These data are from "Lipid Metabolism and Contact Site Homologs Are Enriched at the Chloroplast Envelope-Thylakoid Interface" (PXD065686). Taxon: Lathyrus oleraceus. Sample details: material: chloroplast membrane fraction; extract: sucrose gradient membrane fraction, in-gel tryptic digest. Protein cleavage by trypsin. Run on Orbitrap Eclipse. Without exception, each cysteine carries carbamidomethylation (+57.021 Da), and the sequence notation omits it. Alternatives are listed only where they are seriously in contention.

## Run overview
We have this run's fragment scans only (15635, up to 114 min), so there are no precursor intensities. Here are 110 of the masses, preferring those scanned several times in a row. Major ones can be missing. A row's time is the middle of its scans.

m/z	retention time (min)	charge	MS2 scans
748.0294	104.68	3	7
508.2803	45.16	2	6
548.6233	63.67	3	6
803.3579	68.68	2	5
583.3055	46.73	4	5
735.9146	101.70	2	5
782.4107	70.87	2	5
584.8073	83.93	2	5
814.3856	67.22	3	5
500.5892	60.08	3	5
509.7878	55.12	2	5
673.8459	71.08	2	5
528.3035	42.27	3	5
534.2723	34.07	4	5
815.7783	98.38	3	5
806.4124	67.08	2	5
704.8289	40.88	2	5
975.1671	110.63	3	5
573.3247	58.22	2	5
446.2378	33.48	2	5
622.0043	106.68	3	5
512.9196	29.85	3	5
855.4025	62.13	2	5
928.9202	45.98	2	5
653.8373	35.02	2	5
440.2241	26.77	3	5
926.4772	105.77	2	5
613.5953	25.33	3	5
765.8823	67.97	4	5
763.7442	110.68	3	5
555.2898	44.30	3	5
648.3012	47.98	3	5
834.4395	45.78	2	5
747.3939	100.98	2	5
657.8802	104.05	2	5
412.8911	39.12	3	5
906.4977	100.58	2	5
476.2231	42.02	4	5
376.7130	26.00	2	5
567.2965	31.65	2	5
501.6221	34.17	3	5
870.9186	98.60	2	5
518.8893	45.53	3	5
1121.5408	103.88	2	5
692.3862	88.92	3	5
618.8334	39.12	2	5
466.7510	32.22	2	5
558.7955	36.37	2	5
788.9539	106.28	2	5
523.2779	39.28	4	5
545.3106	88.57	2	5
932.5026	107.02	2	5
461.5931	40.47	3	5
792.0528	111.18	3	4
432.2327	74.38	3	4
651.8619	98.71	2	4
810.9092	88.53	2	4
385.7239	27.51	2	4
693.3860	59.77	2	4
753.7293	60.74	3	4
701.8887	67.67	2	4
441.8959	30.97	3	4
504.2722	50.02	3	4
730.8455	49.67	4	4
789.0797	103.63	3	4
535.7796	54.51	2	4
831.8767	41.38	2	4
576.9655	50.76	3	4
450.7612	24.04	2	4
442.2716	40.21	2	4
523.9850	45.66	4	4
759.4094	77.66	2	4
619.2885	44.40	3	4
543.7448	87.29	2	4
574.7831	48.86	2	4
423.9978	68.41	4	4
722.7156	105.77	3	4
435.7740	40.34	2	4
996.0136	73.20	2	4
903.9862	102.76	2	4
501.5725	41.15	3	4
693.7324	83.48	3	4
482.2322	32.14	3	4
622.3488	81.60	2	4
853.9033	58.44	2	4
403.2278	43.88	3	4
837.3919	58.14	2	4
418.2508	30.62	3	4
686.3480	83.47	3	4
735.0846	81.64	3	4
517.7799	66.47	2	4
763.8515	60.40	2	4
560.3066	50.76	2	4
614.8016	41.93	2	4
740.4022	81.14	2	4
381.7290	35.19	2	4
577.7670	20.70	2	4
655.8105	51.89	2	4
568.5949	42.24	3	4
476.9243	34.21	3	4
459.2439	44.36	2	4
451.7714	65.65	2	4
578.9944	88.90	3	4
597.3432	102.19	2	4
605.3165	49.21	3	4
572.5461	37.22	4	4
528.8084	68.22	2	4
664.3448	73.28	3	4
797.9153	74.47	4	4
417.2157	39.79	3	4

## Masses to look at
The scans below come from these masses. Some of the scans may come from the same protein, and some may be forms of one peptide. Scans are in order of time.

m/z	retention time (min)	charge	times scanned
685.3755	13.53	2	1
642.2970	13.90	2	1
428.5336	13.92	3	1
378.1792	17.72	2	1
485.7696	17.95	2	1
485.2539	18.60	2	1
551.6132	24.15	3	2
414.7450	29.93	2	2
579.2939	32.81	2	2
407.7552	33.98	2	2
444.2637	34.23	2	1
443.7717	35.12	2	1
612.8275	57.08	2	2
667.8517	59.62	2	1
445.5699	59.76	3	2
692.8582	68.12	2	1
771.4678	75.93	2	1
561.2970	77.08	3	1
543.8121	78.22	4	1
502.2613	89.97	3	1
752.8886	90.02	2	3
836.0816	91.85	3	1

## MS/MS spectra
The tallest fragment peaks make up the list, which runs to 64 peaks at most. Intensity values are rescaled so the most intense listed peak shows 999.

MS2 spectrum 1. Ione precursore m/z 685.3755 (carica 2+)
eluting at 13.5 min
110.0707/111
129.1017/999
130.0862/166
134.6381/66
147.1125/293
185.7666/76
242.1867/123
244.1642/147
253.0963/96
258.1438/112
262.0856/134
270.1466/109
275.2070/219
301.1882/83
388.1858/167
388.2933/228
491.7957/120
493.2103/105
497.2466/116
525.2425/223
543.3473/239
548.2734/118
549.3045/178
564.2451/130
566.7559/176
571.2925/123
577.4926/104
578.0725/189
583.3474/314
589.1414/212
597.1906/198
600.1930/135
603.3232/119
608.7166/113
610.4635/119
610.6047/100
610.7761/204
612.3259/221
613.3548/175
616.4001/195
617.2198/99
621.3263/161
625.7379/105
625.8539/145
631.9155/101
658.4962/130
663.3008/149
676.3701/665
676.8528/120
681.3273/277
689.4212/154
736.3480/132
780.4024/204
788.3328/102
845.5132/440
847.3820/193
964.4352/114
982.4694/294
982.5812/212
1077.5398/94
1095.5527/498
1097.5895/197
Likeliest peptide: GSKDHGVVSDLKK (99%)
Source protein: ATP-dependent Clp protease proteolytic subunit (KIW84_042322, A0A9D4XE19)
Ion assignments:
- 147.1125: y1
- 275.2070: y2
- 388.2933: y3
- 689.4212: y6
- 845.5132: y8
- 982.5812: y9
- 491.7957: y9(2+)
- 1097.5895: y10
- 549.3045: y10(2+)
- 613.3548: y11(2+)
- 388.1858: b4
- 525.2425: b5
- 681.3273: b7
- 780.4024: b8
- 982.4694: b10
- 1095.5527: b11
- 548.2734: b11(2+)
- 612.3259: b12(2+)
- 129.1017: y1-18
- 130.0862: y1-17
- 564.2451: b6-18
- 964.4352: b10-18
- 1077.5398: b11-18
- 603.3232: b12-18(2+)
- 497.2466: a5
- 676.3701: prec-18(2+)
- 676.8528: prec-17(2+)
- 242.1867: int. LK
- 253.0963: int. DH
- 110.0707: imm. H

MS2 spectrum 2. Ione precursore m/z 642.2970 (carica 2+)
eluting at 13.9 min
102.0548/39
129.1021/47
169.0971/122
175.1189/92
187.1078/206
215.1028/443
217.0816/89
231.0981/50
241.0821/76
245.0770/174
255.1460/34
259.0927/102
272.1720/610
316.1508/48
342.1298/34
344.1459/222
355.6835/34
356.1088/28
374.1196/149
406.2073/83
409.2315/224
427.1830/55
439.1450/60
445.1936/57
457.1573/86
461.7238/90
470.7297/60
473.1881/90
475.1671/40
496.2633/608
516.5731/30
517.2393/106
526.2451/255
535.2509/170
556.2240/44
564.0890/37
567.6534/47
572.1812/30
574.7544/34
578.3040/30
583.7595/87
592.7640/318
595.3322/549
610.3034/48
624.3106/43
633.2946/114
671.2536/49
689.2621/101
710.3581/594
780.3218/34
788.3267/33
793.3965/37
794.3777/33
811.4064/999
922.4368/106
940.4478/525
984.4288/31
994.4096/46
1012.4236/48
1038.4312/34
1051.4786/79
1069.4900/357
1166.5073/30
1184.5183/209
Likeliest peptide: VDEETDVSHPR (99%)
Source protein: Peptidoglycan binding-like domain-containing protein (KIW84_063795, A0A9D4WB05)
Ion assignments:
- 175.1189: y1
- 272.1720: y2
- 409.2315: y3
- 496.2633: y4
- 595.3322: y5
- 710.3581: y6
- 355.6835: y6(2+)
- 811.4064: y7
- 406.2073: y7(2+)
- 940.4478: y8
- 470.7297: y8(2+)
- 1069.4900: y9
- 535.2509: y9(2+)
- 1184.5183: y10
- 592.7640: y10(2+)
- 215.1028: b2
- 344.1459: b3
- 473.1881: b4
- 689.2621: b6
- 788.3267: b7
- 1012.4236: b9
- 255.1460: y2-17
- 578.3040: y5-17
- 793.3965: y7-18
- 794.3777: y7-17
- 922.4368: y8-18
- 461.7238: y8-18(2+)
- 1051.4786: y9-18
- 526.2451: y9-18(2+)
- 1166.5073: y10-18
- 583.7595: y10-18(2+)
- 556.2240: b5-18
- 671.2536: b6-18
- 994.4096: b9-18
- 187.1078: a2
- 316.1508: a3
- 445.1936: a4
- 984.4288: a9
- 633.2946: prec-18(2+)
- 217.0816: int. TD
- 231.0981: int. ET
- 241.0821: int. EE-18
- 245.0770: int. DE
- 259.0927: int. EE
- 356.1088: int. DEE-18
- 374.1196: int. DEE
- 475.1671: int. DEET
- 102.0548: imm. E

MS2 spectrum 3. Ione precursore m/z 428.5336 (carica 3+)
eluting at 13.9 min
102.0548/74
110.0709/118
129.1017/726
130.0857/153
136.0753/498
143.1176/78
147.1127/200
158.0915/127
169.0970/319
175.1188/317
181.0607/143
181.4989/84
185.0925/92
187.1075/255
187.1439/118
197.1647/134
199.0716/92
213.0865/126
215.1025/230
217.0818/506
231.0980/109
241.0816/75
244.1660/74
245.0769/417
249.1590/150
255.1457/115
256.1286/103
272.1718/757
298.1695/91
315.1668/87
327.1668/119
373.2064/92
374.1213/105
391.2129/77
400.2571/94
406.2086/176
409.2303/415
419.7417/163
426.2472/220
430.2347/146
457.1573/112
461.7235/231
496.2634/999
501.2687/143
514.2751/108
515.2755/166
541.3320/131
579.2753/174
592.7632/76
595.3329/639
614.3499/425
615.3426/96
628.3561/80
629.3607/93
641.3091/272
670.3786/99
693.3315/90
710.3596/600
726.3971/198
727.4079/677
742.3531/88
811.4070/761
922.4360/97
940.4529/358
Same neutral mass as scan 2, at another charge and at about the same time. The peaks in common include that scan's y3, y4, y5, y6, y7, y7(2+), y8 and y10(2+).
Likeliest peptide: VDEETDVSHPR (99%)
Source protein: Peptidoglycan binding-like domain-containing protein (KIW84_063795, A0A9D4WB05)
Ion assignments:
- 175.1188: y1
- 272.1718: y2
- 409.2303: y3
- 496.2634: y4
- 595.3329: y5
- 298.1695: y5(2+)
- 710.3596: y6
- 811.4070: y7
- 406.2086: y7(2+)
- 940.4529: y8
- 592.7632: y10(2+)
- 215.1025: b2
- 158.0915: y1-17
- 255.1457: y2-17
- 693.3315: y6-17
- 922.4360: y8-18
- 461.7235: y8-18(2+)
- 187.1075: a2
- 199.0716: int. TD-18
- 213.0865: int. ET-18
- 217.0818: int. TD
- 231.0980: int. ET
- 245.0769: int. DE
- 374.1213: int. DEE
- 102.0548: imm. E
- 110.0709: imm. H

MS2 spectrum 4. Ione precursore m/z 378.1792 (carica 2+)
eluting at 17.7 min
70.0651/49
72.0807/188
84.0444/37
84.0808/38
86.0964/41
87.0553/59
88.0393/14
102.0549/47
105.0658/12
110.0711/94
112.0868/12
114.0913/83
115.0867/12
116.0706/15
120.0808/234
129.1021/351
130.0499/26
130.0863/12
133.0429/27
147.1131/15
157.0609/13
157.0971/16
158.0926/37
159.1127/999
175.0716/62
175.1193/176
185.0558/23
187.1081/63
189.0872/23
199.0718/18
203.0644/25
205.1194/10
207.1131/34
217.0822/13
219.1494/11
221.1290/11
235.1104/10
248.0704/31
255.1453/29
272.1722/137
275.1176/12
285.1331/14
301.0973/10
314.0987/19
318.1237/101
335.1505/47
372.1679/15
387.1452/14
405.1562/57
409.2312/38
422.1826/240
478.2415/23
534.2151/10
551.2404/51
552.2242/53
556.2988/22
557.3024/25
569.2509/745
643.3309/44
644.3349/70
Likeliest peptide: no confident match

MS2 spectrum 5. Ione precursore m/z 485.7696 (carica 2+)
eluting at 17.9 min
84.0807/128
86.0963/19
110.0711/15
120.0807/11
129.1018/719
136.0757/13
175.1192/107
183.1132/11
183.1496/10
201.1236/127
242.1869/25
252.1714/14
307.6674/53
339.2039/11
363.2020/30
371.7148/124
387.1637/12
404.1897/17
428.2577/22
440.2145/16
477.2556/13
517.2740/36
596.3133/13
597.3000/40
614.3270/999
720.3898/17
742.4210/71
Likeliest peptide: DLKPLNDR (99%)
Source protein: 20 kDa chaperonin, chloroplastic (KIW84_013778, A0A9D5GY82)
Ion assignments:
- 175.1192: y1
- 404.1897: y3
- 517.2740: y4
- 614.3270: y5
- 307.6674: y5(2+)
- 742.4210: y6
- 371.7148: y6(2+)
- 428.2577: y7(2+)
- 387.1637: y3-17
- 596.3133: y5-18
- 597.3000: y5-17
- 363.2020: y6-17(2+)
- 339.2039: b3-18
- 201.1236: a2
- 477.2556: prec-17(2+)
- 242.1869: int. LK
- 440.2145: int. PLND
- 84.0807: imm. K-17
- 86.0963: imm. L/I

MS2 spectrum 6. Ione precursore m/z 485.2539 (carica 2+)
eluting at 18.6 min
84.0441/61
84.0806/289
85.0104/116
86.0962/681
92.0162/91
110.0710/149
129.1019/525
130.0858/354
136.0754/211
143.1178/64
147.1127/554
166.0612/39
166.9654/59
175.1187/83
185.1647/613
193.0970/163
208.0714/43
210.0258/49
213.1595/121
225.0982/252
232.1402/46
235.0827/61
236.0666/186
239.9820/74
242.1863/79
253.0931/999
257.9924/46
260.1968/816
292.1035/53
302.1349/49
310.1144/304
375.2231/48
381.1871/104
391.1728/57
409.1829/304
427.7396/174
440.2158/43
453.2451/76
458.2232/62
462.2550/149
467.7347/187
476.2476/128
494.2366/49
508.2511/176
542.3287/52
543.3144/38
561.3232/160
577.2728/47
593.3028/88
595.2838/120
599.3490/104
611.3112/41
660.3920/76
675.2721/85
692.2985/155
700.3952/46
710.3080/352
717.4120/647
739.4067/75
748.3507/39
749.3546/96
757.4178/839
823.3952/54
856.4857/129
Likeliest peptide: DHGVVSDLK (99%)
Source protein: ATP-dependent Clp protease proteolytic subunit (KIW84_042322, A0A9D4XE19)
Ion assignments:
- 147.1127: y1
- 260.1968: y2
- 375.2231: y3
- 462.2550: y4
- 561.3232: y5
- 660.3920: y6
- 717.4120: y7
- 427.7396: y8(2+)
- 253.0931: b2
- 310.1144: b3
- 409.1829: b4
- 508.2511: b5
- 595.2838: b6
- 710.3080: b7
- 823.3952: b8
- 129.1019: y1-18
- 130.0858: y1-17
- 242.1863: y2-18
- 543.3144: y5-18
- 235.0827: b2-18
- 292.1035: b3-18
- 391.1728: b4-18
- 577.2728: b6-18
- 692.2985: b7-18
- 225.0982: a2
- 381.1871: a4
- 476.2476: prec-18(2+)
- 302.1349: int. VSD
- 84.0806: imm. K-17
- 86.0962: imm. L/I
- 110.0710: imm. H
Probable second peptide in the scan: IVGTGPQAVK [z=2] - b2 213.1595, y5 542.3287, y6 599.3490, y7 700.3952, y8 757.4178, y9 856.4857

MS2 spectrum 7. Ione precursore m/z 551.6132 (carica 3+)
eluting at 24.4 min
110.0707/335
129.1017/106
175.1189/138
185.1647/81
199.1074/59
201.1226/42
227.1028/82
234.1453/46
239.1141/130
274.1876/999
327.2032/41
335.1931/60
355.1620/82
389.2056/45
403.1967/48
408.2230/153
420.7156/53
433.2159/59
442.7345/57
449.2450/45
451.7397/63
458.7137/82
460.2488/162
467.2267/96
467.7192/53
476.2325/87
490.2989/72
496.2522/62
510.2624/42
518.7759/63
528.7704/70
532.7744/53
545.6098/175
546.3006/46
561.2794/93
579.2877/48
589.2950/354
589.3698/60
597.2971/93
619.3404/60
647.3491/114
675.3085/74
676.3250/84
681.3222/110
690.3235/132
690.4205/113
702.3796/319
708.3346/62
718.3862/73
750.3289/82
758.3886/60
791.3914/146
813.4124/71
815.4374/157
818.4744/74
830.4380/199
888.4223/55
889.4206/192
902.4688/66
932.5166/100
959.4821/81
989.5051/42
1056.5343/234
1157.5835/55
Likeliest peptide: HTEKTPEQIEADVR (99%)
Source protein: ATP-dependent Clp protease proteolytic subunit (KIW84_042322, A0A9D4XE19)
Ion assignments:
- 175.1189: y1
- 274.1876: y2
- 460.2488: y4
- 589.2950: y5
- 702.3796: y6
- 830.4380: y7
- 959.4821: y8
- 1056.5343: y9
- 528.7704: y9(2+)
- 1157.5835: y10
- 758.3886: y13(2+)
- 239.1141: b2
- 496.2522: b4
- 597.2971: b5
- 476.2325: b8(2+)
- 532.7744: b9(2+)
- 690.3235: b12(2+)
- 813.4124: y7-17
- 403.1967: b7-18(2+)
- 467.2267: b8-18(2+)
- 467.7192: b8-17(2+)
- 681.3222: b12-18(2+)
- 545.6098: prec-18(3+)
- 199.1074: int. TP
- 227.1028: int. PE
- 327.2032: int. KTP
- 355.1620: int. PEQ
- 110.0707: imm. H

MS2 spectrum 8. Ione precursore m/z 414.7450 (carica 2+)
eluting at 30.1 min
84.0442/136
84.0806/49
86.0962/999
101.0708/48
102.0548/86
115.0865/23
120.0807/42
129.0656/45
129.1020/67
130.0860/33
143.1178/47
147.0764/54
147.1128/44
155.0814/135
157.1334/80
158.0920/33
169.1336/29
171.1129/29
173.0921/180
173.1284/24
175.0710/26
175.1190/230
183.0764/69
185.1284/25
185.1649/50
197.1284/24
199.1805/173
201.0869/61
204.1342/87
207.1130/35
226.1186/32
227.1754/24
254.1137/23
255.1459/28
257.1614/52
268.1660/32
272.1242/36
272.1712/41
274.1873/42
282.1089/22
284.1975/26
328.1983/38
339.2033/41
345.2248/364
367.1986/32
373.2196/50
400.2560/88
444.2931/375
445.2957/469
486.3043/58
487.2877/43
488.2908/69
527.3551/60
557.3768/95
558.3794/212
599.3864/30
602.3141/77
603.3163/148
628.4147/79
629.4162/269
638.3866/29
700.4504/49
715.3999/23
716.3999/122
Likeliest peptide: ILDSPVGK (99%)
Source protein: Uncharacterized protein (KIW84_074711, A0A9D4VRY9)
Ion assignments:
- 147.1128: y1
- 204.1342: y2
- 400.2560: y4
- 487.2877: y5
- 602.3141: y6
- 715.3999: y7
- 227.1754: b2
- 129.1020: y1-18
- 130.0860: y1-17
- 199.1805: a2
- 84.0806: imm. K-17
- 86.0962: imm. L/I

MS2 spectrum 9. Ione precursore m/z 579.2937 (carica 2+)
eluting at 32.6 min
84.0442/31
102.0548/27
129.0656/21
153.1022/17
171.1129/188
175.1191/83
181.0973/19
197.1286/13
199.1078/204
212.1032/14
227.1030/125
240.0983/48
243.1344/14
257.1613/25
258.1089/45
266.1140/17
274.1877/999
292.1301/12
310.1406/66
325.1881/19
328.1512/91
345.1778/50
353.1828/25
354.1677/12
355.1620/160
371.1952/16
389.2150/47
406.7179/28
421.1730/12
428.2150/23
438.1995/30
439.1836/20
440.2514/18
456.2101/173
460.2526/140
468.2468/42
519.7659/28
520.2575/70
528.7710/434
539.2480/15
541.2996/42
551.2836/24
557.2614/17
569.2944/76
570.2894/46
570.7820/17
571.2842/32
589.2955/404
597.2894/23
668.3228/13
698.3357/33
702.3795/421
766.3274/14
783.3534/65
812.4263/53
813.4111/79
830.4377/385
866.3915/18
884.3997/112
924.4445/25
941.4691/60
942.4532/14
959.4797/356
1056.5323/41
Against scan 7, the neutral mass is about 495.24 Da lighter. The peaks in common include scan 7's y2, y4, y5, y6, y7, y8, y9 and y9(2+).
Likeliest peptide: TPEQIEADVR (99%)
Source protein: ATP-dependent Clp protease proteolytic subunit (KIW84_042322, A0A9D4XE19)
Ion assignments:
- 175.1191: y1
- 274.1877: y2
- 389.2150: y3
- 460.2526: y4
- 589.2955: y5
- 702.3795: y6
- 830.4377: y7
- 959.4797: y8
- 1056.5323: y9
- 528.7710: y9(2+)
- 199.1078: b2
- 328.1512: b3
- 456.2101: b4
- 569.2944: b5
- 698.3357: b6
- 884.3997: b8
- 257.1613: y2-17
- 571.2842: y5-18
- 812.4263: y7-18
- 813.4111: y7-17
- 406.7179: y7-18(2+)
- 941.4691: y8-18
- 942.4532: y8-17
- 519.7659: y9-18(2+)
- 520.2575: y9-17(2+)
- 181.0973: b2-18
- 310.1406: b3-18
- 438.1995: b4-18
- 439.1836: b4-17
- 551.2836: b5-18
- 866.3915: b8-18
- 171.1129: a2
- 428.2150: a4
- 541.2996: a5
- 570.2894: prec-18(2+)
- 570.7820: prec-17(2+)
- 227.1030: int. PE
- 240.0983: int. EQ-18
- 243.1344: int. IE
- 258.1089: int. EQ
- 353.1828: int. EQI-18
- 355.1620: int. PEQ
- 371.1952: int. EQI
- 468.2468: int. PEQI
- 597.2894: int. PEQIE
- 668.3228: int. PEQIEA
- 84.0442: imm. E-18
- 102.0548: imm. E

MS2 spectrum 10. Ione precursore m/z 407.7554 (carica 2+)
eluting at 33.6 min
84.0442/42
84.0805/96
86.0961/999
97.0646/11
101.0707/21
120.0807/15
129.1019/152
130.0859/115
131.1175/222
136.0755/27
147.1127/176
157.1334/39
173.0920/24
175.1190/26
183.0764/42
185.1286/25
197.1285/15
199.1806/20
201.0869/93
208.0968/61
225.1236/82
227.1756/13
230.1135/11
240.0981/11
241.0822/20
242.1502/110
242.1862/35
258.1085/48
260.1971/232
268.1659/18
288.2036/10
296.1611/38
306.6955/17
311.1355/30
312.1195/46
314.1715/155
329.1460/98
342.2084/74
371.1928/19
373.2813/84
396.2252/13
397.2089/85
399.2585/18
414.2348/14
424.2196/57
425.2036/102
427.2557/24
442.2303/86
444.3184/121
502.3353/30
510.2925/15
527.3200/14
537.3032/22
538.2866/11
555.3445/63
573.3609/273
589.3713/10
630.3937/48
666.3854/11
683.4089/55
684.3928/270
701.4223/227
Likeliest peptide: LQEALLK (99%)
Source protein: Peptidoglycan binding-like domain-containing protein (KIW84_063795, A0A9D4WB05)
Ion assignments:
- 147.1127: y1
- 260.1971: y2
- 373.2813: y3
- 444.3184: y4
- 573.3609: y5
- 701.4223: y6
- 242.1502: b2
- 371.1928: b3
- 442.2303: b4
- 129.1019: y1-18
- 130.0859: y1-17
- 242.1862: y2-18
- 683.4089: y6-18
- 684.3928: y6-17
- 342.2084: y6-18(2+)
- 225.1236: b2-17
- 424.2196: b4-18
- 425.2036: b4-17
- 537.3032: b5-18
- 538.2866: b5-17
- 414.2348: a4
- 157.1334: int. AL-28
- 173.0920: int. EA-28
- 183.0764: int. EA-18
- 185.1286: int. AL
- 199.1806: int. LL-28
- 201.0869: int. EA
- 227.1756: int. LL
- 230.1135: int. QE-28
- 240.0981: int. QE-18
- 258.1085: int. QE
- 296.1611: int. EAL-18
- 311.1355: int. QEA-18
- 314.1715: int. EAL
- 329.1460: int. QEA
- 427.2557: int. EALL
- 84.0442: imm. E-18
- 84.0805: imm. K-17
- 86.0961: imm. L/I
- 101.0707: imm. Q

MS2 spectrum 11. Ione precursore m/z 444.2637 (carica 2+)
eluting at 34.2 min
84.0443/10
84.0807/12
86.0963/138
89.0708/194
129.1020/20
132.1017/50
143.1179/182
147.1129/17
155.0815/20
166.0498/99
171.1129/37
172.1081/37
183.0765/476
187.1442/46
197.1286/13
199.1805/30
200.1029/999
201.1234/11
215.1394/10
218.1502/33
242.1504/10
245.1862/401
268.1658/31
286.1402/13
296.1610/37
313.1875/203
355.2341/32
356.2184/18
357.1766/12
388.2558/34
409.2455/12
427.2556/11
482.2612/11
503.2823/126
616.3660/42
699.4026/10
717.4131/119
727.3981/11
Likeliest peptide: AVTLN[Deamidated]GIAK (99%)
Source protein: Chloroplast stem-loop binding protein of 41 kDa a (KIW84_061687, A0A9D4W580)
Ion assignments:
- 147.1129: y1
- 218.1502: y2
- 388.2558: y4
- 503.2823: y5
- 616.3660: y6
- 717.4131: y7
- 171.1129: b2
- 129.1020: y1-18
- 201.1234: y2-17
- 699.4026: y7-18
- 482.2612: b5-18
- 143.1179: a2
- 242.1504: int. GIA
- 286.1402: int. LN[Deamidated]G
- 357.1766: int. N[Deamidated]GIA
- 84.0807: imm. K-17
- 86.0963: imm. L/I

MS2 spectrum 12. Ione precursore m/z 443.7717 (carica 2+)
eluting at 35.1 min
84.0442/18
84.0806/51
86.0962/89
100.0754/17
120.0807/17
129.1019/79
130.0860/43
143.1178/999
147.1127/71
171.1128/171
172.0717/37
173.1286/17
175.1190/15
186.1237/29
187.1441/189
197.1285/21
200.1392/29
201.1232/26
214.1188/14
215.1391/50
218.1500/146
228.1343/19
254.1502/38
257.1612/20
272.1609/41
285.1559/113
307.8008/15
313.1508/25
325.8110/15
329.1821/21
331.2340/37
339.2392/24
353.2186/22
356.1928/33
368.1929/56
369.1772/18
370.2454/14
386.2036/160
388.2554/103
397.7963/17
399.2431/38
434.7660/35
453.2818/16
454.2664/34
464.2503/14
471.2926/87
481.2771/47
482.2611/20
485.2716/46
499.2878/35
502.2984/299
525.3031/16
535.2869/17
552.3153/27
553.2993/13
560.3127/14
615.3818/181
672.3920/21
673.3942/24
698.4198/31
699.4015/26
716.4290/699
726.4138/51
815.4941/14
Compared with scan 11, the neutral mass is about 0.98 Da lighter. Recurring here: scan 11's b2, y1, y2 and y4. Moved by the same mass: that scan's y5 to 502.2984, y6 to 615.3818, y7 to 716.4290.
Likeliest peptide: AVTLNGIAK (99%)
Source protein: Chloroplast stem-loop binding protein of 41 kDa a (KIW84_061687, A0A9D4W580)
Ion assignments:
- 147.1127: y1
- 218.1500: y2
- 331.2340: y3
- 388.2554: y4
- 502.2984: y5
- 615.3818: y6
- 716.4290: y7
- 815.4941: y8
- 171.1128: b2
- 272.1609: b3
- 499.2878: b5
- 129.1019: y1-18
- 130.0860: y1-17
- 200.1392: y2-18
- 201.1232: y2-17
- 370.2454: y4-18
- 485.2716: y5-17
- 698.4198: y7-18
- 699.4015: y7-17
- 399.2431: y8-18(2+)
- 254.1502: b3-18
- 481.2771: b5-18
- 482.2611: b5-17
- 143.1178: a2
- 471.2926: a5
- 434.7660: prec-18(2+)
- 172.0717: int. NG
- 187.1441: int. TL-28
- 197.1285: int. TL-18
- 215.1391: int. TL
- 228.1343: int. LN
- 285.1559: int. LNG
- 329.1821: int. TLN
- 356.1928: int. NGIA
- 386.2036: int. TLNG
- 84.0806: imm. K-17
- 86.0962: imm. L/I

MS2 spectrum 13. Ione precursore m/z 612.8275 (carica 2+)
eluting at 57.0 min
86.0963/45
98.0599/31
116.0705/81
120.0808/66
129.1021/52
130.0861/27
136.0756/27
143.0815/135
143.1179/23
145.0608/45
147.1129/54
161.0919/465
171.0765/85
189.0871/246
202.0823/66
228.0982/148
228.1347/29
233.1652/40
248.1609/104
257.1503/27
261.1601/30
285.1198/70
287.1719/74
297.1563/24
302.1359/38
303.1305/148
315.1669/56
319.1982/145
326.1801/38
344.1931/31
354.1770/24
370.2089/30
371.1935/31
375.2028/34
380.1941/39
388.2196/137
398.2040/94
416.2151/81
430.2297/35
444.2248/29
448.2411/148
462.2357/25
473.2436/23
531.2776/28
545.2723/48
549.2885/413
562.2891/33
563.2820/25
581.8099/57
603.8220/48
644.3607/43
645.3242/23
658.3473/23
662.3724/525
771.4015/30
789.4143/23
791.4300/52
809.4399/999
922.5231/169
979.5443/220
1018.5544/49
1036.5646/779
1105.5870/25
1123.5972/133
Likeliest peptide: TSGGLFLTEATK (99%)
Source protein: 20 kDa chaperonin, chloroplastic (KIW84_013778, A0A9D5GY82)
Ion assignments:
- 147.1129: y1
- 248.1609: y2
- 319.1982: y3
- 448.2411: y4
- 549.2885: y5
- 662.3724: y6
- 809.4399: y7
- 922.5231: y8
- 979.5443: y9
- 1036.5646: y10
- 1123.5972: y11
- 189.0871: b2
- 303.1305: b4
- 416.2151: b5
- 563.2820: b6
- 129.1021: y1-18
- 130.0861: y1-17
- 430.2297: y4-18
- 531.2776: y5-18
- 644.3607: y6-18
- 791.4300: y7-18
- 1018.5544: y10-18
- 1105.5870: y11-18
- 171.0765: b2-18
- 228.0982: b3-18
- 285.1198: b4-18
- 398.2040: b5-18
- 545.2723: b6-18
- 161.0919: a2
- 388.2196: a5
- 603.8220: prec-18(2+)
- 145.0608: int. SG
- 202.0823: int. SGG
- 228.1347: int. GGL
- 233.1652: int. LF-28
- 261.1601: int. LF
- 302.1359: int. TEA
- 315.1669: int. SGGL
- 375.2028: int. GGLF
- 86.0963: imm. L/I
- 120.0808: imm. F

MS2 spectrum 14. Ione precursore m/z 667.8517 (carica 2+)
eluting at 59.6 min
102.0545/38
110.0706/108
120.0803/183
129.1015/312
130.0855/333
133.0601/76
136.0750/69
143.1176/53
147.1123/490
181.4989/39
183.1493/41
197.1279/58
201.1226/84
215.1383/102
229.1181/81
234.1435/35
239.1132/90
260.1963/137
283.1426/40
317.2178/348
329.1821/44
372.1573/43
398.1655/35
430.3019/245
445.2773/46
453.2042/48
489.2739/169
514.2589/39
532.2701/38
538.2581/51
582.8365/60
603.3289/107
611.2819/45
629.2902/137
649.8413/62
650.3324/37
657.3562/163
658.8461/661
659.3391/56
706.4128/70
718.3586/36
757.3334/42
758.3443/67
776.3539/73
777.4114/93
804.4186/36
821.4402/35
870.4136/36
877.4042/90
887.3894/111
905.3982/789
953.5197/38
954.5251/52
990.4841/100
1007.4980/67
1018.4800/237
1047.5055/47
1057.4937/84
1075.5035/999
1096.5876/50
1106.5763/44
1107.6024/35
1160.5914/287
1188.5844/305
Likeliest peptide: EIDRDFEIGIK (99%)
Source protein: Uncharacterized protein (KIW84_074711, A0A9D4VRY9)
Ion assignments:
- 147.1123: y1
- 260.1963: y2
- 317.2178: y3
- 430.3019: y4
- 706.4128: y6
- 821.4402: y7
- 489.2739: y8(2+)
- 603.3289: y10(2+)
- 514.2589: b4
- 629.2902: b5
- 776.3539: b6
- 905.3982: b7
- 453.2042: b7(2+)
- 1018.4800: b8
- 1075.5035: b9
- 538.2581: b9(2+)
- 1188.5844: b10
- 129.1015: y1-18
- 130.0855: y1-17
- 804.4186: y7-17
- 611.2819: b5-18
- 758.3443: b6-18
- 887.3894: b7-18
- 1057.4937: b9-18
- 102.0545: a1
- 215.1383: a2
- 877.4042: a7
- 990.4841: a8
- 1047.5055: a9
- 1160.5914: a10
- 658.8461: prec-18(2+)
- 659.3391: prec-17(2+)
- 201.1226: int. ID-28
- 229.1181: int. ID
- 120.0803: imm. F

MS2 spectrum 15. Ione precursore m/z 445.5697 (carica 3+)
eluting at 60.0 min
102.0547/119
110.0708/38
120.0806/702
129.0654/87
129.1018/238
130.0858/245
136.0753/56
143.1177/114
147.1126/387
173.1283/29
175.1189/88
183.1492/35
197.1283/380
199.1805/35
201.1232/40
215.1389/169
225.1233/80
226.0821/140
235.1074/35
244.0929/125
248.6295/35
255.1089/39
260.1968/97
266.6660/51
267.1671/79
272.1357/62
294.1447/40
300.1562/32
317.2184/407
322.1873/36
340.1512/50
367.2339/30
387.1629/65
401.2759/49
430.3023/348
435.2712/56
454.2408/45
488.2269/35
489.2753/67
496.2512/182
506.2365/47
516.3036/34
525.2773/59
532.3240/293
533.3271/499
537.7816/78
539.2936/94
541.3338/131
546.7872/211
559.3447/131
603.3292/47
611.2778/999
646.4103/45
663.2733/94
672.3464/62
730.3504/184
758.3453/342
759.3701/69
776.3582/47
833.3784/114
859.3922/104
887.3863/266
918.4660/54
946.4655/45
The same neutral mass as scan 14, in a different charge state and at about the same time. The peaks in common include scan 14's b6, y1, y2, y3, y4, y8(2+) and y10(2+).
Likeliest peptide: EIDRDFEIGIK (99%)
Source protein: Uncharacterized protein (KIW84_074711, A0A9D4VRY9)
Ion assignments:
- 147.1126: y1
- 260.1968: y2
- 317.2184: y3
- 430.3023: y4
- 559.3447: y5
- 489.2753: y8(2+)
- 546.7872: y9(2+)
- 603.3292: y10(2+)
- 776.3582: b6
- 129.1018: y1-18
- 130.0858: y1-17
- 541.3338: y5-18
- 537.7816: y9-18(2+)
- 225.1233: b2-18
- 340.1512: b3-18
- 496.2512: b4-18
- 248.6295: b4-18(2+)
- 611.2778: b5-18
- 758.3453: b6-18
- 887.3863: b7-18
- 102.0547: a1
- 215.1389: a2
- 272.1357: int. DR
- 300.1562: int. EIG
- 387.1629: int. DRD
- 120.0806: imm. F

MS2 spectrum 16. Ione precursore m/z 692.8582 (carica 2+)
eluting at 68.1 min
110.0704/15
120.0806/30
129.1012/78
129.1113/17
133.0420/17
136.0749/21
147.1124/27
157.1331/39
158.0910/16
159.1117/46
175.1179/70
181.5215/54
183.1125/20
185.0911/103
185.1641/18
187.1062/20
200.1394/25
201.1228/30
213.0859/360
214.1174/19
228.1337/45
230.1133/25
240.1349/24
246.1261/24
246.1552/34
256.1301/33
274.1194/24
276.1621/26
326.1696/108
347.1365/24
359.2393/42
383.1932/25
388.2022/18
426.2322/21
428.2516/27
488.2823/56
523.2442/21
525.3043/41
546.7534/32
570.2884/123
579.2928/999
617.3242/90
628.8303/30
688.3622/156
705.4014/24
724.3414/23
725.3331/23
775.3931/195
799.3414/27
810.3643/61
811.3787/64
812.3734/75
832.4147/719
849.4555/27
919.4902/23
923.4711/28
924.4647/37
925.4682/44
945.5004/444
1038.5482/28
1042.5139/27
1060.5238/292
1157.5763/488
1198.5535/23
Likeliest peptide: not identified

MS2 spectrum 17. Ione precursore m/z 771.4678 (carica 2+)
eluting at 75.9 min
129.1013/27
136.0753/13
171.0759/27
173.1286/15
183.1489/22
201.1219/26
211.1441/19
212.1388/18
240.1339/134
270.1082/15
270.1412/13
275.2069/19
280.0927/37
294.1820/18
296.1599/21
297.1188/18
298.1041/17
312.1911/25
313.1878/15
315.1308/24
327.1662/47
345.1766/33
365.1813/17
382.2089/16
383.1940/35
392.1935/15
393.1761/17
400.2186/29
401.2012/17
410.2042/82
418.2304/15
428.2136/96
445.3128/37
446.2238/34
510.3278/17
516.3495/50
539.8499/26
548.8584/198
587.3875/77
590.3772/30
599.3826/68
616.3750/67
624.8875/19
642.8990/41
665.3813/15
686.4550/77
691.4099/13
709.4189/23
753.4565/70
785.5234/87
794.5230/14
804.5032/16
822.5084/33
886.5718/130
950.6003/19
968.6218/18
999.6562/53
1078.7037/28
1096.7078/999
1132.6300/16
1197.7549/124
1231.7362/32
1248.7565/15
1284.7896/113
Likeliest peptide: GSLSTPLTVVAAGLKK (99%)
Source protein: Uncharacterized protein (KIW84_076842, A0A9D4VZA9)
Ion assignments:
- 275.2069: y2
- 445.3128: y4
- 516.3495: y5
- 587.3875: y6
- 686.4550: y7
- 785.5234: y8
- 886.5718: y9
- 999.6562: y10
- 1096.7078: y11
- 548.8584: y11(2+)
- 1197.7549: y12
- 599.3826: y12(2+)
- 1284.7896: y13
- 642.8990: y13(2+)
- 345.1766: b4
- 446.2238: b5
- 129.1013: y1-18
- 1078.7037: y11-18
- 539.8499: y11-18(2+)
- 590.3772: y12-18(2+)
- 240.1339: b3-18
- 327.1662: b4-18
- 428.2136: b5-18
- 418.2304: a5
- 173.1286: int. SL-28
- 183.1489: int. PL-28
- 201.1219: int. SL
- 211.1441: int. PL
- 294.1820: int. TPL-18
- 312.1911: int. TPL
- 313.1878: int. AAGL
- 510.3278: int. PLTVV

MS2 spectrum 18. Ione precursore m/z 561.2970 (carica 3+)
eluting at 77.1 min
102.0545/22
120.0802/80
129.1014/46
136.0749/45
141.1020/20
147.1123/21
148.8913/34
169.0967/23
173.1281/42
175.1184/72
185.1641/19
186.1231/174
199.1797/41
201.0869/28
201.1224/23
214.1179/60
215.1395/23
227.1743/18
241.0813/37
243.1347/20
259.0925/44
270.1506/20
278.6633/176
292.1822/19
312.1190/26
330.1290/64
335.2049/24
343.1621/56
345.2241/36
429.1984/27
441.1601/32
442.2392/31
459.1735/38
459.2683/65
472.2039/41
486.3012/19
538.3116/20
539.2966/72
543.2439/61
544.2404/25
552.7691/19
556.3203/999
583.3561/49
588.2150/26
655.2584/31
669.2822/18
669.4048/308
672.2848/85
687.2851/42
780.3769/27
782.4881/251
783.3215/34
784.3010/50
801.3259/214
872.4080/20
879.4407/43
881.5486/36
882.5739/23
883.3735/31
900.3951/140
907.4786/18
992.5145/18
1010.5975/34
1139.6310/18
Likeliest peptide: NVEEAEEVILPNGIR (99%)
Source protein: peptidylprolyl isomerase (KIW84_070097, A0A9D4ZTX9)
Ion assignments:
- 175.1184: y1
- 345.2241: y3
- 459.2683: y4
- 556.3203: y5
- 278.6633: y5(2+)
- 669.4048: y6
- 335.2049: y6(2+)
- 782.4881: y7
- 881.5486: y8
- 1010.5975: y9
- 1139.6310: y10
- 214.1179: b2
- 343.1621: b3
- 472.2039: b4
- 543.2439: b5
- 672.2848: b6
- 801.3259: b7
- 900.3951: b8
- 442.2392: y4-17
- 539.2966: y5-17
- 270.1506: y5-17(2+)
- 655.2584: b6-17
- 783.3215: b7-18
- 784.3010: b7-17
- 883.3735: b8-17
- 186.1231: a2
- 199.1797: int. IL-28
- 201.0869: int. EA
- 227.1743: int. IL
- 241.0813: int. EE-18
- 259.0925: int. EE
- 312.1190: int. EEA-18
- 330.1290: int. EEA
- 429.1984: int. VEEA
- 459.1735: int. EEAE
- 102.0545: imm. E

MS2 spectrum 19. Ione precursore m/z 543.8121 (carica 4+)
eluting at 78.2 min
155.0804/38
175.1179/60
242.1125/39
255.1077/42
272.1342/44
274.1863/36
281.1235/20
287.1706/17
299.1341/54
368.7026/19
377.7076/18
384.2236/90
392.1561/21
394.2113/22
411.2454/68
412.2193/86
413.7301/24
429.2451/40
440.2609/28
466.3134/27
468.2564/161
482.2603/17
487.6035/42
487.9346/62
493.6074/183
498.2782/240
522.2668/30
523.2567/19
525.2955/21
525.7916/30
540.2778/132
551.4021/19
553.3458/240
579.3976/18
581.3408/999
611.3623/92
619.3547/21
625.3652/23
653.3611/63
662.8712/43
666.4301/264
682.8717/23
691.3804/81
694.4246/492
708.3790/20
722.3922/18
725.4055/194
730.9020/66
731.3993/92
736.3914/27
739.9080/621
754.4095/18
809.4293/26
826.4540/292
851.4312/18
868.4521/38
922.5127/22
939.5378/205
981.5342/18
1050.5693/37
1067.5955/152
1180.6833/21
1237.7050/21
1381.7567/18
Likeliest peptide: DRPVLIPGSGLQLTNISHVR (99%)
Source protein: Chloroplast stem-loop binding protein of 41 kDa a (KIW84_061687, A0A9D4W580)
Ion assignments:
- 175.1179: y1
- 274.1863: y2
- 411.2454: y3
- 498.2782: y4
- 611.3623: y5
- 725.4055: y6
- 826.4540: y7
- 413.7301: y7(2+)
- 939.5378: y8
- 1067.5955: y9
- 1180.6833: y10
- 1237.7050: y11
- 619.3547: y11(2+)
- 662.8712: y12(2+)
- 1381.7567: y13
- 691.3804: y13(2+)
- 739.9080: y14(2+)
- 493.6074: y14(3+)
- 272.1342: b2
- 468.2564: b4
- 581.3408: b5
- 694.4246: b6
- 708.3790: y6-17
- 809.4293: y7-17
- 922.5127: y8-17
- 1050.5693: y9-17
- 525.2955: y9-18(2+)
- 525.7916: y9-17(2+)
- 682.8717: y13-17(2+)
- 730.9020: y14-18(2+)
- 731.3993: y14-17(2+)
- 255.1077: b2-17
- 440.2609: a4
- 553.3458: a5
- 666.4301: a6
- 155.0804: int. PG
- 242.1125: int. PGS
- 299.1341: int. PGSG
- 412.2193: int. PGSGL
- 466.3134: int. RPVL
- 540.2778: int. PGSGLQ

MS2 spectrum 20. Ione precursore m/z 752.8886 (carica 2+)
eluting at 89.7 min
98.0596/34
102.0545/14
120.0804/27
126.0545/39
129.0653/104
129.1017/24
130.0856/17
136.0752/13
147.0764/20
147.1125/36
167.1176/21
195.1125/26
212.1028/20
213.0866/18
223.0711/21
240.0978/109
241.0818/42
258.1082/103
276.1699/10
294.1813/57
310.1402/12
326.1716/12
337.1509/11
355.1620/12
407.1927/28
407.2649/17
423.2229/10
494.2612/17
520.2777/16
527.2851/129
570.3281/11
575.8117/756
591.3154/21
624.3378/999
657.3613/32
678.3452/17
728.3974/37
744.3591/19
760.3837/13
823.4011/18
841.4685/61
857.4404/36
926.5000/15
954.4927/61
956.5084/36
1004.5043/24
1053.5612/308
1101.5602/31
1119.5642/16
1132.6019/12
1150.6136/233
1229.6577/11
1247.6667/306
Likeliest peptide: EQPPPDLASYLFK (99%)
Source protein: ATP-dependent Clp protease proteolytic subunit (KIW84_042322, A0A9D4XE19)
Ion assignments:
- 147.1125: y1
- 294.1813: y2
- 407.2649: y3
- 570.3281: y4
- 657.3613: y5
- 728.3974: y6
- 956.5084: y8
- 1053.5612: y9
- 527.2851: y9(2+)
- 1150.6136: y10
- 575.8117: y10(2+)
- 1247.6667: y11
- 624.3378: y11(2+)
- 258.1082: b2
- 355.1620: b3
- 129.1017: y1-18
- 130.0856: y1-17
- 276.1699: y2-18
- 1132.6019: y10-18
- 1229.6577: y11-18
- 240.0978: b2-18
- 241.0818: b2-17
- 337.1509: b3-18
- 102.0545: a1
- 167.1176: int. PP-28
- 195.1125: int. PP
- 213.0866: int. PD
- 310.1402: int. PPD
- 326.1716: int. PDL
- 407.1927: int. PPPD
- 423.2229: int. PPDL
- 494.2612: int. PPDLA
- 520.2777: int. PPPDL
- 591.3154: int. PPPDLA
- 120.0804: imm. F
- 136.0752: imm. Y

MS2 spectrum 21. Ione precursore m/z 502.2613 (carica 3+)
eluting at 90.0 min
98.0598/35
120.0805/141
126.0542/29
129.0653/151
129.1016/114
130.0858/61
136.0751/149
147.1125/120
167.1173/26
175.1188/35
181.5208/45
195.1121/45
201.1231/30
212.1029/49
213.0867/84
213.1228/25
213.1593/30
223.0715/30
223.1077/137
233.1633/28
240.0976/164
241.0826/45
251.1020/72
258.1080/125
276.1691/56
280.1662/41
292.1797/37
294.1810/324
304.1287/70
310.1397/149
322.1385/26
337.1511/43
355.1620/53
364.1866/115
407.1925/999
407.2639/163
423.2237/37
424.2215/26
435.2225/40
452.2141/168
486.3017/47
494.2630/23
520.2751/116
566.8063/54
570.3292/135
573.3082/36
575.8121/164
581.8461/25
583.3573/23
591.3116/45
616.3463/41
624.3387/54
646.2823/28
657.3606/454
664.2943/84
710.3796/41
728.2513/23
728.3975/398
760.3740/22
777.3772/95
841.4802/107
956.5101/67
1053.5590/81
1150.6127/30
Same neutral mass as scan 20, in a different charge state and at about the same time. Shared peaks include scan 20's y4, y5, y6, y8, y9, y10, y10(2+) and y11(2+).
Likeliest peptide: EQPPPDLASYLFK (99%)
Source protein: ATP-dependent Clp protease proteolytic subunit (KIW84_042322, A0A9D4XE19)
Ion assignments:
- 147.1125: y1
- 294.1810: y2
- 407.2639: y3
- 570.3292: y4
- 657.3606: y5
- 728.3975: y6
- 841.4802: y7
- 956.5101: y8
- 1053.5590: y9
- 1150.6127: y10
- 575.8121: y10(2+)
- 624.3387: y11(2+)
- 258.1080: b2
- 355.1620: b3
- 452.2141: b4
- 664.2943: b6
- 777.3772: b7
- 129.1016: y1-18
- 130.0858: y1-17
- 276.1691: y2-18
- 710.3796: y6-18
- 566.8063: y10-18(2+)
- 240.0976: b2-18
- 241.0826: b2-17
- 337.1511: b3-18
- 646.2823: b6-18
- 424.2215: a4
- 167.1173: int. PP-28
- 195.1121: int. PP
- 213.0867: int. PD
- 223.1077: int. SY-28
- 251.1020: int. SY
- 304.1287: int. ASY-18
- 310.1397: int. PPD
- 322.1385: int. ASY
- 364.1866: int. SYL
- 407.1925: int. PPPD
- 423.2237: int. PPDL
- 435.2225: int. LASY
- 494.2630: int. PPDLA
- 520.2751: int. PPPDL
- 591.3116: int. PPPDLA
- 120.0805: imm. F
- 136.0751: imm. Y

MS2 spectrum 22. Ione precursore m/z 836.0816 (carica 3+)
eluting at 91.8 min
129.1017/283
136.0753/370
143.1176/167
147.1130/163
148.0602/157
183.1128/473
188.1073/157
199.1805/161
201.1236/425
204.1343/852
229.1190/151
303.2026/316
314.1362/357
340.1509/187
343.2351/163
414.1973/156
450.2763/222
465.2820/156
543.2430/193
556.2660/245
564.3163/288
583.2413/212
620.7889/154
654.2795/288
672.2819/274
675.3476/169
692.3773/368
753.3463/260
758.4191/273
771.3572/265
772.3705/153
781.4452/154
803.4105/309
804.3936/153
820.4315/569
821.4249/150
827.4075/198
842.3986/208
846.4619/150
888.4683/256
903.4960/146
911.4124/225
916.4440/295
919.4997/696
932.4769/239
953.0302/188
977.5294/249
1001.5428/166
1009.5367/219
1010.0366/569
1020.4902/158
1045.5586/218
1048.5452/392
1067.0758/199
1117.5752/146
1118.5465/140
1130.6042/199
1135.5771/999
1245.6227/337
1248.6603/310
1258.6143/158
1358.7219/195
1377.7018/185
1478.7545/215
Likeliest peptide: EVEN[Deamidated]GAAVASVTEISEVQQNFVGK (95%)
Source protein: Peptidoglycan binding-like domain-containing protein (KIW84_063795, A0A9D4WB05)
Ion assignments:
- 147.1130: y1
- 204.1343: y2
- 303.2026: y3
- 450.2763: y4
- 564.3163: y5
- 692.3773: y6
- 820.4315: y7
- 919.4997: y8
- 1048.5452: y9
- 1135.5771: y10
- 1248.6603: y11
- 1377.7018: y12
- 1478.7545: y13
- 229.1190: b2
- 672.2819: b7
- 771.3572: b8
- 842.3986: b9
- 129.1017: y1-18
- 675.3476: y6-17
- 803.4105: y7-17
- 1117.5752: y10-18
- 1118.5465: y10-17
- 340.1509: b3-18
- 583.2413: b6-18
- 654.2795: b7-18
- 753.3463: b8-18
- 911.4124: b10-18
- 201.1236: a2

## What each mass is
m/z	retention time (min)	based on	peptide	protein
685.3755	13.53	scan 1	GSKDHGVVSDLKK	ATP-dependent Clp protease proteolytic subunit (A0A9D4XE19)
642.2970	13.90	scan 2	VDEETDVSHPR	Peptidoglycan binding-like domain-containing protein (A0A9D4WB05)
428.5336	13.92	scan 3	VDEETDVSHPR	Peptidoglycan binding-like domain-containing protein (A0A9D4WB05)
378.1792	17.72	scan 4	unknown	-
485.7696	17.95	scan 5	DLKPLNDR	20 kDa chaperonin, chloroplastic (A0A9D5GY82)
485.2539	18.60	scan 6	DHGVVSDLK	ATP-dependent Clp protease proteolytic subunit (A0A9D4XE19)
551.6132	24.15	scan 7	HTEKTPEQIEADVR	ATP-dependent Clp protease proteolytic subunit (A0A9D4XE19)
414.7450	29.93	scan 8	ILDSPVGK	Uncharacterized protein (A0A9D4VRY9)
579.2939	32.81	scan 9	TPEQIEADVR	ATP-dependent Clp protease proteolytic subunit (A0A9D4XE19)
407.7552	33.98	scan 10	LQEALLK	Peptidoglycan binding-like domain-containing protein (A0A9D4WB05)
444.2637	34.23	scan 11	AVTLN[Deamidated]GIAK	Chloroplast stem-loop binding protein of 41 kDa a (A0A9D4W580)
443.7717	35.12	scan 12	AVTLNGIAK	Chloroplast stem-loop binding protein of 41 kDa a (A0A9D4W580)
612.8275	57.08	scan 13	TSGGLFLTEATK	20 kDa chaperonin, chloroplastic (A0A9D5GY82)
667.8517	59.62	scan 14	EIDRDFEIGIK	Uncharacterized protein (A0A9D4VRY9)
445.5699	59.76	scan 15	EIDRDFEIGIK	Uncharacterized protein (A0A9D4VRY9)
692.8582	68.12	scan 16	unknown	-
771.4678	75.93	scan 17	GSLSTPLTVVAAGLKK	Uncharacterized protein (A0A9D4VZA9)
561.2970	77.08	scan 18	NVEEAEEVILPNGIR	peptidylprolyl isomerase (A0A9D4ZTX9)
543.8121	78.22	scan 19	DRPVLIPGSGLQLTNISHVR	Chloroplast stem-loop binding protein of 41 kDa a (A0A9D4W580)
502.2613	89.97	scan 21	EQPPPDLASYLFK	ATP-dependent Clp protease proteolytic subunit (A0A9D4XE19)
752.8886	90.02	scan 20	EQPPPDLASYLFK	ATP-dependent Clp protease proteolytic subunit (A0A9D4XE19)
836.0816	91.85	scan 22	EVEN[Deamidated]GAAVASVTEISEVQQNFVGK	Peptidoglycan binding-like domain-containing protein (A0A9D4WB05)

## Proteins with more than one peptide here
- Scans 1, 6, 7, 9, 20 and 21: 5 peptides of ATP-dependent Clp protease proteolytic subunit (KIW84_042322, A0A9D4XE19). These scans cover residues 98-110, 249-262 and 287-299 of its 303 residues.
- Scans 2, 3, 10 and 22: 3 peptides of Peptidoglycan binding-like domain-containing protein (KIW84_063795, A0A9D4WB05). These scans cover residues 190-196 and 267-301 of its 390 residues.
- Scans 5 and 13: 2 peptides of 20 kDa chaperonin, chloroplastic (KIW84_013778, A0A9D5GY82). These scans cover residues 160-167 and 179-190 of its 254 residues.
- Scans 8, 14 and 15: 2 peptides of Uncharacterized protein (KIW84_074711, A0A9D4VRY9). These scans cover residues 132-142 and 164-171 of its 277 residues.
- Scans 11, 12 and 19: 2 peptides of Chloroplast stem-loop binding protein of 41 kDa a (KIW84_061687, A0A9D4W580). These scans cover residues 253-272 and 300-308 of its 401 residues.